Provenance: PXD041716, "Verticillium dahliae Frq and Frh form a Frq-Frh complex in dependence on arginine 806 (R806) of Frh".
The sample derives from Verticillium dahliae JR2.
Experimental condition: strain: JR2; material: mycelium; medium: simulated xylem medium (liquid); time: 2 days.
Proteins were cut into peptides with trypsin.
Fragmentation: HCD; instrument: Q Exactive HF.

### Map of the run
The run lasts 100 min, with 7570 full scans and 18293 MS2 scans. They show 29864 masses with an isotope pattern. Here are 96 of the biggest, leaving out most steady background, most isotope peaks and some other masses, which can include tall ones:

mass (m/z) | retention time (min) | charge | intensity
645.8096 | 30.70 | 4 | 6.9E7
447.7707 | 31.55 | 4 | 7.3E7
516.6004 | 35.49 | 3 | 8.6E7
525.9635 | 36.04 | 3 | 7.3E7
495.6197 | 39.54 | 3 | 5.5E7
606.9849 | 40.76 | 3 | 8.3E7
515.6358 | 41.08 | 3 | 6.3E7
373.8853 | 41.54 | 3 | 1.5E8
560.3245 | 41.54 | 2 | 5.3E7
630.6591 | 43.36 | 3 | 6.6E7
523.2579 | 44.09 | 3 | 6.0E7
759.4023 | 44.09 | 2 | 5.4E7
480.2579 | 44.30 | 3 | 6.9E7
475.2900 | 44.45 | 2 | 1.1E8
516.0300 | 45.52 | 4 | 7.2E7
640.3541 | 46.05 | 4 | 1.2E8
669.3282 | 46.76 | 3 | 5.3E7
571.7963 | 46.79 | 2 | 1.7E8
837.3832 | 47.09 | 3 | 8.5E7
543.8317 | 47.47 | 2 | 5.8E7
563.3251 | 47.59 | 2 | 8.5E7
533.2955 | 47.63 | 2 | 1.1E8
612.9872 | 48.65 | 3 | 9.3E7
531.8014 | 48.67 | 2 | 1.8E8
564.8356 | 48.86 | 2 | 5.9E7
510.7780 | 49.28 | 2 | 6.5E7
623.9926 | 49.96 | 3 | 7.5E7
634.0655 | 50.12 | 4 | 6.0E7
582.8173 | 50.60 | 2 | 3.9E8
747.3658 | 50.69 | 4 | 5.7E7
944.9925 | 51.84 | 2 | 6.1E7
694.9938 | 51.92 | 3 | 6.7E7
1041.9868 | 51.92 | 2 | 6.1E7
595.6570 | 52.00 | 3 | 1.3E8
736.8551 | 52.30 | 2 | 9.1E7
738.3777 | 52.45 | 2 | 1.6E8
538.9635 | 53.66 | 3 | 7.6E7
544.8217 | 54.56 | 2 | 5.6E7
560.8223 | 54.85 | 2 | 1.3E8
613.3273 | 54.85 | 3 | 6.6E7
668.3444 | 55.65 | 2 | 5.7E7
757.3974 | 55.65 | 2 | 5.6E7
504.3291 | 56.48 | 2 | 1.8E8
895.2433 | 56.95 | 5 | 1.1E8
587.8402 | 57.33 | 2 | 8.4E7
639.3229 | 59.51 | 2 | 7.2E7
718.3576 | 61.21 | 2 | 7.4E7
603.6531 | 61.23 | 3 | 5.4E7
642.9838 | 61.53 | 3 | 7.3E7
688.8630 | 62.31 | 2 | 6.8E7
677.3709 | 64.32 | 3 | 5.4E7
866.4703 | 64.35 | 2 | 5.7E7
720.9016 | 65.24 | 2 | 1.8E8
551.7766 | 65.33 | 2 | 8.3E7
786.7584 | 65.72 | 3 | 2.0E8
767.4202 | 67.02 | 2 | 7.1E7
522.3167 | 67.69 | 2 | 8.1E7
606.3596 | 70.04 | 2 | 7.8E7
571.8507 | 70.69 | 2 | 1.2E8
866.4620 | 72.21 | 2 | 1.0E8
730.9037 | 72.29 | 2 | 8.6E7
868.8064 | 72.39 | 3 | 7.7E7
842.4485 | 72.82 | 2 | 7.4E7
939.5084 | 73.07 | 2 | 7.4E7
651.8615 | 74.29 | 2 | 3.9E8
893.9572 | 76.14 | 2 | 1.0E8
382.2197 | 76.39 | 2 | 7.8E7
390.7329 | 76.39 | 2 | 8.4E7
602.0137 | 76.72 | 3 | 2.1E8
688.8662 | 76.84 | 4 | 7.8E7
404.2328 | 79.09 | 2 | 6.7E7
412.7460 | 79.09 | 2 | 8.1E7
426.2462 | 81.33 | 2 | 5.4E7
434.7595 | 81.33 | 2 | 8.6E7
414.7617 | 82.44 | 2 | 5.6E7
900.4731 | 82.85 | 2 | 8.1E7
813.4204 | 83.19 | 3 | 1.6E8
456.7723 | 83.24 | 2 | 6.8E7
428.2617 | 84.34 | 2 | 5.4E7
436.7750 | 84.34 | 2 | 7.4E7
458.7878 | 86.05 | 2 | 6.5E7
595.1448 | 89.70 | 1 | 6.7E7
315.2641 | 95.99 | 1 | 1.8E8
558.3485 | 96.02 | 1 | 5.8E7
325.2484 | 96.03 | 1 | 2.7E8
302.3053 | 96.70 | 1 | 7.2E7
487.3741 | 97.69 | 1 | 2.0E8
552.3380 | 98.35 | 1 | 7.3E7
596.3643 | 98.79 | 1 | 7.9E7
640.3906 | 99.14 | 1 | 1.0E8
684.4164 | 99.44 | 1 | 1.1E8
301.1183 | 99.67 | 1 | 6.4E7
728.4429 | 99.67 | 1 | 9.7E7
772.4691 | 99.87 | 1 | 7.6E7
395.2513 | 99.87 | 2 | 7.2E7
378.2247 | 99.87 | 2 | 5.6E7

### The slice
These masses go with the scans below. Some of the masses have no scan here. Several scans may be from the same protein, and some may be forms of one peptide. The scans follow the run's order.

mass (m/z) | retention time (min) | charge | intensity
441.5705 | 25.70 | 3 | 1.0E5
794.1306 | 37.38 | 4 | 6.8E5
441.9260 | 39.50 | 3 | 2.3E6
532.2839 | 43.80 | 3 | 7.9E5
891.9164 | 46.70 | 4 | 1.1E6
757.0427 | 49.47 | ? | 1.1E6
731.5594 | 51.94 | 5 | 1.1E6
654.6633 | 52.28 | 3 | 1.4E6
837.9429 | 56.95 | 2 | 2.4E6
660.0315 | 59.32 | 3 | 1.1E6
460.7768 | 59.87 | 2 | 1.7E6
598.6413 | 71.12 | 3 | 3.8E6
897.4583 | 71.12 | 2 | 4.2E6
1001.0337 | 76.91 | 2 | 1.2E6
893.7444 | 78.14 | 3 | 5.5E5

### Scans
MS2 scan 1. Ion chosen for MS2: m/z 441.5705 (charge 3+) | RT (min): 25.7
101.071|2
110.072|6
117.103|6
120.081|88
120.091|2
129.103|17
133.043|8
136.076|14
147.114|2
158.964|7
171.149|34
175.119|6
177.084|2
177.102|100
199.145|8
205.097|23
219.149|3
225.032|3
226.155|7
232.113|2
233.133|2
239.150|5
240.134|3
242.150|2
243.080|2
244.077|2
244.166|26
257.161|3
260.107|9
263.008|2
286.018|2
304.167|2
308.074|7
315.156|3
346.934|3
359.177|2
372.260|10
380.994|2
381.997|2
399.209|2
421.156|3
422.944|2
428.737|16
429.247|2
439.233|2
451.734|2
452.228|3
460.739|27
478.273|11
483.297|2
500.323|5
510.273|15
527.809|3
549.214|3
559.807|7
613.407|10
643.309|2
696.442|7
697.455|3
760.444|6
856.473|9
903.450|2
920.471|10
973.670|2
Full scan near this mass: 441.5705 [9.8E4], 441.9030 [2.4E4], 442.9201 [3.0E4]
What each peak is:
147.114 → y1
244.166 → y2
372.260 → y3
500.323 → y4
613.407 → y5
760.444 → y6
920.471 → y7
460.739 → y7++
510.273 → y8++
559.807 → y9++
205.097 → b2
304.167 → b3
129.103 → y1-H2O
226.155 → y2-H2O
483.297 → y4-NH3
242.150 → y4-NH3++
696.442 → y6-CH4SO
856.473 → y7-CH4SO
903.450 → y7-NH3
428.737 → y7-CH4SO++
452.228 → y7-NH3++
478.273 → y8-CH4SO++
527.809 → y9-CH4SO++
177.102 → a2
171.149 → internal VV-CO
199.145 → internal VV
232.113 → internal VC[+57.0215]-CO
257.161 → internal QK
260.107 → internal VC[+57.0215]
308.074 → internal C[+57.0215]M[+15.9949]
359.177 → internal VVC[+57.0215]
421.156 → internal C[+57.0215]M[+15.9949]I
549.214 → internal C[+57.0215]M[+15.9949]IQ
101.071 → immonium Q
120.081 → immonium F
133.043 → immonium C(cam)
Peptide: GFVVC[+57.0215]M[+15.9949]IQKPK (high)

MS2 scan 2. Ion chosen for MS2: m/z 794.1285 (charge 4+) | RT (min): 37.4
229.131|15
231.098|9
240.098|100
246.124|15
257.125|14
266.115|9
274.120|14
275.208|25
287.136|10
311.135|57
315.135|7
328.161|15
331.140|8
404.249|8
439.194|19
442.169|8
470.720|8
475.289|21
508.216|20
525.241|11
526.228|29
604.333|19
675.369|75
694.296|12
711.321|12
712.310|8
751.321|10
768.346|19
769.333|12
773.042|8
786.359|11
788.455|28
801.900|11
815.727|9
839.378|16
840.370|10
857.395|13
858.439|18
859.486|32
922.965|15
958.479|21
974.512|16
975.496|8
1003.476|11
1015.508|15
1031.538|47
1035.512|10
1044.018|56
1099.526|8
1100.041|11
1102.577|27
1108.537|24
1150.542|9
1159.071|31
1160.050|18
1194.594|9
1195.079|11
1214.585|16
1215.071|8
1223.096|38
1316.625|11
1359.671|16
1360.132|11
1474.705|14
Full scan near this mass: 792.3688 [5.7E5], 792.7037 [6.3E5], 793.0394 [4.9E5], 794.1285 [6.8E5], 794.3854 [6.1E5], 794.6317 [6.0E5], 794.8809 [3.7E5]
What each peak is: none
Peptide: unidentified

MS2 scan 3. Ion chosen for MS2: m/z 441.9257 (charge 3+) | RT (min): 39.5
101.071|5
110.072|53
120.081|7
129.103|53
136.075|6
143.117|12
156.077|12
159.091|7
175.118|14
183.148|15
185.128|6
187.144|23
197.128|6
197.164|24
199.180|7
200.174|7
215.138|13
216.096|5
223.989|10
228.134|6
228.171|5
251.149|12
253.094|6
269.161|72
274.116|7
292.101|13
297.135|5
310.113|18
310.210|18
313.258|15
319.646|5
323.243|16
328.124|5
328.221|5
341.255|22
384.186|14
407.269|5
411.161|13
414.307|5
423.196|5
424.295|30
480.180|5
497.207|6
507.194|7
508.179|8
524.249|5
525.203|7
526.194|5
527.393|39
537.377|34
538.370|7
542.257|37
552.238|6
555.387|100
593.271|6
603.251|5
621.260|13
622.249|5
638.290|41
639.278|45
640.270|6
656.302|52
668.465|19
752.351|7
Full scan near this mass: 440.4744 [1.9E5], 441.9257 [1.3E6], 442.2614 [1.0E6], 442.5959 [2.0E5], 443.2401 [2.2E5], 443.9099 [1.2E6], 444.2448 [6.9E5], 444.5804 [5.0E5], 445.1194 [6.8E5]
What each peak is:
269.161 → y2
384.186 → y3
542.257 → y5
656.302 → y6
228.171 → b2
341.255 → b3
555.387 → b5
668.465 → b6
251.149 → y2-H2O
423.196 → y4-H2O
524.249 → y5-H2O
638.290 → y6-H2O
639.278 → y6-NH3
319.646 → y6-H2O++
752.351 → y7-NH3
323.243 → b3-H2O
424.295 → b4-H2O
537.377 → b5-H2O
200.174 → a2
313.258 → a3
527.393 → a5
187.144 → internal IT-CO
197.128 → internal IT-H2O
215.138 → internal IT
216.096 → internal NT
228.134 → internal LN
253.094 → internal DH
310.113 → internal GDH
310.210 → internal ITL-H2O
328.221 → internal ITL
411.161 → internal TGDH
110.072 → immonium H
Peptide: KVITLLNTGDHI (high)

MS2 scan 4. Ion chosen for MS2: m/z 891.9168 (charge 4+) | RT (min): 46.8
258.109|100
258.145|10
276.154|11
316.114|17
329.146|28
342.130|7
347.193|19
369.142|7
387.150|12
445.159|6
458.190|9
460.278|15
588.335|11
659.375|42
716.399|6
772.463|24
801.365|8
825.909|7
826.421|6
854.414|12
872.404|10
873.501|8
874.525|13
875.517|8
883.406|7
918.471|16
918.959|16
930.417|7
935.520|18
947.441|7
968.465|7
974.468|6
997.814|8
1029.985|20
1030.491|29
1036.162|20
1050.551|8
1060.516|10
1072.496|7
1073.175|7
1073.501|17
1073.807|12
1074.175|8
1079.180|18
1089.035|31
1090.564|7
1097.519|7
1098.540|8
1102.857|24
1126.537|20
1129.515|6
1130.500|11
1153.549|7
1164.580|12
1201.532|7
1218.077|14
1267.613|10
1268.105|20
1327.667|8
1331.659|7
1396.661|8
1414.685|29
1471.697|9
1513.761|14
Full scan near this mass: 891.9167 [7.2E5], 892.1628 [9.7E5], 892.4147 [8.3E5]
What each peak is:
276.154 → y2
347.193 → y3
460.278 → y4
588.335 → y5
659.375 → y6
772.463 → y7
935.520 → y8
1050.551 → y9
1164.580 → y10
1327.667 → y11
1414.685 → y12
1513.761 → y13
825.909 → y14++
918.959 → y15++
1268.105 → y21++
1396.661 → y23++
974.468 → y24+++
258.109 → b3
329.146 → b4
458.190 → b5
1129.515 → b11
1073.501 → b28+++
258.145 → y2-H2O
316.114 → internal AED
342.130 → internal PED
387.150 → internal AAED
445.159 → internal EDAE
Peptide: DAAAEDAEEKVEEPEDK[+58.0055]HVSYNDYLAQLAEK (low) or DAAAEDAEEK[+58.0055]VEEPEDKHVSYNDYLAQLAEK (very low)

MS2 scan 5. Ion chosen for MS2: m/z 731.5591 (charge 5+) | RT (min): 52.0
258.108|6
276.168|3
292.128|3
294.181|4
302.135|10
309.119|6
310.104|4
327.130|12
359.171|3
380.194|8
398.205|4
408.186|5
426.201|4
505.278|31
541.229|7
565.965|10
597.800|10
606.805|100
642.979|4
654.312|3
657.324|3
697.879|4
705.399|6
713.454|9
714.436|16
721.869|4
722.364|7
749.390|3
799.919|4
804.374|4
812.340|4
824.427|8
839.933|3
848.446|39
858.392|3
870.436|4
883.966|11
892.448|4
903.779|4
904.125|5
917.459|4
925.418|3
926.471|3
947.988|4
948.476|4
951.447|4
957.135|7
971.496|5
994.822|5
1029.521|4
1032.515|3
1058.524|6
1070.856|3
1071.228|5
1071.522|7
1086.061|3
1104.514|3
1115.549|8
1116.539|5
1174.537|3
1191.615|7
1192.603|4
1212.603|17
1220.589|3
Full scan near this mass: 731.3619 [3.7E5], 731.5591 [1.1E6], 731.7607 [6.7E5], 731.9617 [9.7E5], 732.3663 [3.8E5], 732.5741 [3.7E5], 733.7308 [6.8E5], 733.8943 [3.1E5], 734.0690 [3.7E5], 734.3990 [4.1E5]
What each peak is:
294.181 → y2
505.278 → y4
705.399 → y6
749.390 → y13++
799.919 → y14++
848.446 → y15++
565.965 → y15+++
883.966 → y16++
947.988 → y17++
1029.521 → y18++
1086.061 → y19++
903.779 → y24+++
957.135 → y25+++
994.822 → y26+++
1032.515 → y27+++
1070.856 → y28+++
258.108 → b2
839.933 → y15-NH3++
327.130 → b3-H2O
426.201 → b4-H2O
541.229 → b5-H2O
654.312 → b6-H2O
302.135 → internal SVD
359.171 → internal PNF
380.194 → internal HEL
398.205 → internal QAPT
Peptide: EQSVDLLC[+57.0215]TGNHELYQAPTADREHAITVPNFK (high)

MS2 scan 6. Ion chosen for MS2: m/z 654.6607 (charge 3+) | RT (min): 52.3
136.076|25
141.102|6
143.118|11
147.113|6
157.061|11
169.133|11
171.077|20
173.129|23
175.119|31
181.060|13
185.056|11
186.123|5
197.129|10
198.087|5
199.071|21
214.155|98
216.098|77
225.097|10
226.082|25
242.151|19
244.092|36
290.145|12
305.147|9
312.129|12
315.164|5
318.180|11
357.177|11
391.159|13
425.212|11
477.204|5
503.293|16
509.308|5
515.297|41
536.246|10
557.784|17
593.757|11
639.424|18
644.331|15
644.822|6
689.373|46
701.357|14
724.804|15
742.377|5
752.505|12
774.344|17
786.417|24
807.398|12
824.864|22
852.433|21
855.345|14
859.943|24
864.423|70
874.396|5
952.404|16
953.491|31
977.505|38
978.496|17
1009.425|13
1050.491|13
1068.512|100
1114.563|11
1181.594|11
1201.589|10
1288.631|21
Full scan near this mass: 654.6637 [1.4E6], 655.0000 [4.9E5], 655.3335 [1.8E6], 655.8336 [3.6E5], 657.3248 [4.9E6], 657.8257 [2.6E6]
What each peak is:
175.119 → y1
515.297 → y5
644.331 → y6
807.398 → y7
864.423 → y8
977.505 → y9
1114.563 → y10
557.784 → y10++
1201.589 → y11
1288.631 → y12
644.822 → y12++
701.357 → y13++
786.417 → y15++
859.943 → y16++
244.092 → b2
391.159 → b3
226.082 → b2-H2O
216.098 → a2
312.129 → internal SSH
318.180 → internal FGL
425.212 → internal ISSH
136.076 → immonium Y
Peptide: NEFGLISSHLGYEPVGSR (high)

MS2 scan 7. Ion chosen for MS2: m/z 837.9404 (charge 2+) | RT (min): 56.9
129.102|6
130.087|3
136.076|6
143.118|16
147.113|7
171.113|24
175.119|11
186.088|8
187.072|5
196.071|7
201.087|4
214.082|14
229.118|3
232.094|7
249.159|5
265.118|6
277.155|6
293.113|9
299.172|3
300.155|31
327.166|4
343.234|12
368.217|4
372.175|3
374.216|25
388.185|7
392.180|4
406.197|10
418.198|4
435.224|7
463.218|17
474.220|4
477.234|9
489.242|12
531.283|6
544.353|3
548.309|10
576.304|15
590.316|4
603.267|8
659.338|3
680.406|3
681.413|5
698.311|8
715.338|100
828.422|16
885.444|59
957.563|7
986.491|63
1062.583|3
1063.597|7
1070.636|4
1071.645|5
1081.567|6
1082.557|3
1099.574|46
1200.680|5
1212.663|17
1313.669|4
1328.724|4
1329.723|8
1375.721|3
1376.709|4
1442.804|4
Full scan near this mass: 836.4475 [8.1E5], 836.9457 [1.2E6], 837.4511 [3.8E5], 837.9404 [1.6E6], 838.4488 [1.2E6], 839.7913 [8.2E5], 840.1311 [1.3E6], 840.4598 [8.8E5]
What each peak is:
175.119 → y1
374.216 → y3
489.242 → y4
715.338 → y6
828.422 → y7
885.444 → y8
986.491 → y9
1099.574 → y10
1212.663 → y11
1375.721 → y12
171.113 → b2
300.155 → b3
463.218 → b4
576.304 → b5
698.311 → y6-NH3
406.197 → y7-NH3++
1081.567 → y10-H2O
1082.557 → y10-NH3
143.118 → a2
435.224 → a4
548.309 → a5
187.072 → internal DA
229.118 → internal VE
249.159 → internal YL-CO
265.118 → internal EY-CO
277.155 → internal YL
293.113 → internal EY
392.180 → internal VEY
136.076 → immonium Y
Peptide: AVEYLLTGIPEDAQR (high)

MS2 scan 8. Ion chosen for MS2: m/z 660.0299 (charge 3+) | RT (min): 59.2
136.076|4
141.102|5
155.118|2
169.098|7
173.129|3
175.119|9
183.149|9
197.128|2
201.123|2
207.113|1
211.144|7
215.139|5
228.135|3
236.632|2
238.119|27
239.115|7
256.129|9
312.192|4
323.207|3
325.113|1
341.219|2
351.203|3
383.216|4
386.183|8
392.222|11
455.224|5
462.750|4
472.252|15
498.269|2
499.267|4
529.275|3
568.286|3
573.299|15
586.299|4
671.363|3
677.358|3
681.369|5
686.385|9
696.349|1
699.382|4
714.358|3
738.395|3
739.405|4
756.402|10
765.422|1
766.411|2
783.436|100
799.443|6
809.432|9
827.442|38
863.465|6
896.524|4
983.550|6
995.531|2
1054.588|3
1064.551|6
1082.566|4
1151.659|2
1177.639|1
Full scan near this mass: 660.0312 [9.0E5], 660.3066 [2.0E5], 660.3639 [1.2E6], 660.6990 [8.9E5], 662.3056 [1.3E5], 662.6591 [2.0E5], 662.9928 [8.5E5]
What each peak is:
175.119 → y1
472.252 → y4
236.632 → y4++
573.299 → y5
686.385 → y6
783.436 → y7
392.222 → y7++
896.524 → y8
983.550 → y9
1054.588 → y10
239.115 → b2
386.183 → b3
499.267 → b4
586.299 → b5
699.382 → b6
756.402 → b7
827.442 → b8
462.750 → b9++
995.531 → b10
498.269 → b10++
1082.566 → b11
455.224 → y4-NH3
765.422 → y7-H2O
766.411 → y7-NH3
383.216 → y7-H2O++
568.286 → b5-H2O
681.369 → b6-H2O
738.395 → b7-H2O
809.432 → b8-H2O
1064.551 → b11-H2O
1177.639 → b12-H2O
799.443 → a8
141.102 → internal AP-CO
169.098 → internal AP
173.129 → internal LS-CO
183.149 → internal LP-CO
197.128 → internal LT-H2O
201.123 → internal LS
211.144 → internal LP
215.139 → internal LT
238.119 → internal PAS-H2O
256.129 → internal PAS
312.192 → internal PLT
Peptide: THFLSLGAPASLPLTPAER (high)

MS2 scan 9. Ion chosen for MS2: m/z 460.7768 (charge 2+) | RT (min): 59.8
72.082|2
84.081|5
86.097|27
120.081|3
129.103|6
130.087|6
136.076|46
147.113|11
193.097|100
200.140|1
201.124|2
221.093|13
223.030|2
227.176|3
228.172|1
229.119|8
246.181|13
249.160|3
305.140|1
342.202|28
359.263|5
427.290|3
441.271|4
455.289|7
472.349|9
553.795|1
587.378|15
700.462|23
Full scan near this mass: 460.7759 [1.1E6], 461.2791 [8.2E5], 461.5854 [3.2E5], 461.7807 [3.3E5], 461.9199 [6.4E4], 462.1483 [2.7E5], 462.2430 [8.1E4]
What each peak is:
147.113 → y1
246.181 → y2
359.263 → y3
472.349 → y4
587.378 → y5
700.462 → y6
221.093 → b2
129.103 → y1-H2O
130.087 → y1-NH3
228.172 → y2-H2O
193.097 → a2
201.124 → internal LD-CO
227.176 → internal LL
229.119 → internal LD
342.202 → internal LDL
441.271 → internal DLLV
455.289 → internal LDLL
72.082 → immonium V
84.081 → immonium K-NH3
86.097 → immonium L/I
136.076 → immonium Y
Peptide: GYLDLLVK (high)

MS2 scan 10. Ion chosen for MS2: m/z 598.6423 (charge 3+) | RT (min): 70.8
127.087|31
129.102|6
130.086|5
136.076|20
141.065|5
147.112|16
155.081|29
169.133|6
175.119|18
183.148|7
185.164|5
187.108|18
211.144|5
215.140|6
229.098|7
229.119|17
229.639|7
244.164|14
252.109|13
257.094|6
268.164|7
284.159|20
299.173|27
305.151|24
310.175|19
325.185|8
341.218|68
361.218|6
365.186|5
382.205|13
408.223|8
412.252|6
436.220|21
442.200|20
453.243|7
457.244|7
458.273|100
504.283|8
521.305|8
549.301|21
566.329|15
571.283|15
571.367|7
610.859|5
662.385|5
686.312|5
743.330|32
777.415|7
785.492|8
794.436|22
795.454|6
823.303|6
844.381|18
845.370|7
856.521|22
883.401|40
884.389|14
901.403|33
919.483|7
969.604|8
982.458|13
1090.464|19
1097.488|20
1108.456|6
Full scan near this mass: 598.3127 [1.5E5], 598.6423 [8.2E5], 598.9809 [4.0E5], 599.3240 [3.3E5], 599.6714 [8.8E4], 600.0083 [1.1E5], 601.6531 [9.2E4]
What each peak is:
147.112 → y1
310.175 → y2
457.244 → y3
571.283 → y4
686.312 → y5
743.330 → y6
844.381 → y7
901.403 → y8
155.081 → b2
268.164 → b3
382.205 → b4
453.243 → b5
566.329 → b6
794.436 → b8
129.102 → y1-H2O
130.086 → y1-NH3
883.401 → y8-H2O
442.200 → y8-H2O++
982.458 → y9-H2O
1097.488 → y10-H2O
365.186 → b4-NH3
436.220 → b5-NH3
549.301 → b6-NH3
662.385 → b7-NH3
777.415 → b8-NH3
127.087 → a2
183.148 → internal PL-CO
211.144 → internal PL
229.119 → internal ID
299.173 → internal LNA
325.185 → internal PLN
412.252 → internal LNAL
136.076 → immonium Y
Peptide: GPLNALIDVGTGDNFYK (high)

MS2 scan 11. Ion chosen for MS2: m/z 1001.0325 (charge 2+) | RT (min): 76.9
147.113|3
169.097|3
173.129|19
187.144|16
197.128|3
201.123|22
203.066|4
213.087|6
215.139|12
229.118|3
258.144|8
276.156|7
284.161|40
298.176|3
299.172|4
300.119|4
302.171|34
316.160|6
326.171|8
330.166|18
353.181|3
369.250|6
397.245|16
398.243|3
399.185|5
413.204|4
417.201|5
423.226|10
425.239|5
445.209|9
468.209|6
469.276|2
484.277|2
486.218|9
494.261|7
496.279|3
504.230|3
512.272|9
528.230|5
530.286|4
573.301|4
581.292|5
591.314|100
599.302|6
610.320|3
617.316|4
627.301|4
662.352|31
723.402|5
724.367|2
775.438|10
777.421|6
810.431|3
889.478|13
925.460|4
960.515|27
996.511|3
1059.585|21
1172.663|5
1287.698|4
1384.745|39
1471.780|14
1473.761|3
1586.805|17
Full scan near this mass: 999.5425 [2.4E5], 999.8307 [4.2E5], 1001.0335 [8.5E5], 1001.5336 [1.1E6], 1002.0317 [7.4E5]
What each peak is:
147.113 → y1
276.156 → y2
423.226 → y3
494.261 → y4
591.314 → y5
662.352 → y6
775.438 → y7
889.478 → y8
960.515 → y9
1059.585 → y10
1172.663 → y11
1287.698 → y12
1384.745 → y13
1471.780 → y14
1586.805 → y15
201.123 → b2
302.171 → b3
530.286 → b5
617.316 → b6
258.144 → y2-H2O
573.301 → y5-H2O
284.161 → b3-H2O
397.245 → b4-H2O
512.272 → b5-H2O
599.302 → b6-H2O
173.129 → a2
169.097 → internal AP
187.144 → internal LT-CO
197.128 → internal LT-H2O
203.066 → internal DS
213.087 → internal PD
215.139 → internal LT
229.118 → internal ID
299.172 → internal ANL
300.119 → internal DSP
326.171 → internal PDI
330.166 → internal TID
398.243 → internal IVAN
413.204 → internal IDSP
417.201 → internal TIDS
425.239 → internal PDIV
445.209 → internal PAFE
496.279 → internal PDIVA
610.320 → internal PDIVAN
Peptide: SLTIDSPDIVANLAPAFEK (high)

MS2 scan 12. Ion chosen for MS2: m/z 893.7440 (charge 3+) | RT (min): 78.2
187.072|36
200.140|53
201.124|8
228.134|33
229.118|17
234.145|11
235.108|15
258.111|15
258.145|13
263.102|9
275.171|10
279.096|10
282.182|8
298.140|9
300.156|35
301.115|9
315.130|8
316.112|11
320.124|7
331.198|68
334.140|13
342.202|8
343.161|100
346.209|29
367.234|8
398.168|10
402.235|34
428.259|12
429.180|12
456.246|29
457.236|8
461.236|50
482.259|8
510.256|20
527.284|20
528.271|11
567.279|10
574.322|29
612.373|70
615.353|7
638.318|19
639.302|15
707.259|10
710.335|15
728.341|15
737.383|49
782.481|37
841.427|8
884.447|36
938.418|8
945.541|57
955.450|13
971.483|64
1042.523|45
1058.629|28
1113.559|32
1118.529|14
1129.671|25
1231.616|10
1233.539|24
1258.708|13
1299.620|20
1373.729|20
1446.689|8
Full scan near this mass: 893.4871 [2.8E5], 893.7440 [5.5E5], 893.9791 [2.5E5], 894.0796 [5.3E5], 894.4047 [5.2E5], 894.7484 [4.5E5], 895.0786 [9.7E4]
What each peak is:
275.171 → y2
346.209 → y3
461.236 → y4
574.322 → y5
737.383 → y6
884.447 → y7
971.483 → y8
1042.523 → y9
1113.559 → y10
1299.620 → y12
1446.689 → y13
228.134 → b2
343.161 → b3
456.246 → b4
527.284 → b5
955.450 → b10
1233.539 → b12
258.145 → y2-NH3
938.418 → b10-NH3
200.140 → a2
187.072 → internal DA
201.124 → internal LD-CO
229.118 → internal LD
235.108 → internal AY
258.111 → internal GEA
263.102 → internal DF
279.096 → internal YD
300.156 → internal DIA
301.115 → internal AND
315.130 → internal DAQ
320.124 → internal DFG
334.140 → internal FGE
342.202 → internal LDI
398.168 → internal SFY
Peptide: [+57.0215]-GLDIAGANDAYDFGEAASFYIDAQK (low)

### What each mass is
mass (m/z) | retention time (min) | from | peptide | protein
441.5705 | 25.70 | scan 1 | GFVVC[+57.0215]M[+15.9949]IQKPK | UV excision repair protein RAD23 (A0A2J8FGP0)
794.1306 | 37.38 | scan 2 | unassigned | -
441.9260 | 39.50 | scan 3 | KVITLLNTGDHI | Uncharacterized protein (A0A444RWA7)
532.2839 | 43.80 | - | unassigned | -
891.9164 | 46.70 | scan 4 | DAAAEDAEEKVEEPEDK[+58.0055]HVSYNDYLAQLAEK (uncertain) | Hyaluronan/mRNA-binding protein domain-containing protein (A0A2J8E6J3), if the peptide is right
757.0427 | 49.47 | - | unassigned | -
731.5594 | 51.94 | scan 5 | EQSVDLLC[+57.0215]TGNHELYQAPTADREHAITVPNFK | Uncharacterized protein (A0A444RWA7)
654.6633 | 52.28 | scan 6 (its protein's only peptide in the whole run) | NEFGLISSHLGYEPVGSR | Fe2OG dioxygenase domain-containing protein (A0AA44WG03) (rests on one peptide)
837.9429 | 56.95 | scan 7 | AVEYLLTGIPEDAQR | UV excision repair protein RAD23 (A0A2J8FGP0)
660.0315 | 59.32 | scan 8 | THFLSLGAPASLPLTPAER | Phosphoribosylaminoimidazole-succinocarboxamide synthase (A0A2J8C7T3)
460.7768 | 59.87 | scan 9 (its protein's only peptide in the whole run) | GYLDLLVK | NADH-cytochrome b5 reductase (A0A2J8C656) (rests on one peptide)
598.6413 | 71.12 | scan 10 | GPLNALIDVGTGDNFYK | S-formylglutathione hydrolase (A0AA44WLR5)
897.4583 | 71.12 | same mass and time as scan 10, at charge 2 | GPLNALIDVGTGDNFYK | S-formylglutathione hydrolase (A0AA44WLR5)
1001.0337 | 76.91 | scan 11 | SLTIDSPDIVANLAPAFEK | F-actin-capping protein subunit alpha (A0AA45ANG6)
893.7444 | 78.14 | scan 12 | [+57.0215]-GLDIAGANDAYDFGEAASFYIDAQK (uncertain) | S-formylglutathione hydrolase (A0AA44WLR5), if the peptide is right

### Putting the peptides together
- Scans 1 and 7: 2 peptides of UV excision repair protein RAD23 (BJF96_g8886, A0A2J8FGP0). These scans cover residues 65-75 and 174-188 of its 394 residues.
- Scans 3 and 5: 2 peptides of Uncharacterized protein (VDGE_02693, A0A444RWA7). These scans cover residues 116-147 and 449-460 of its 610 residues.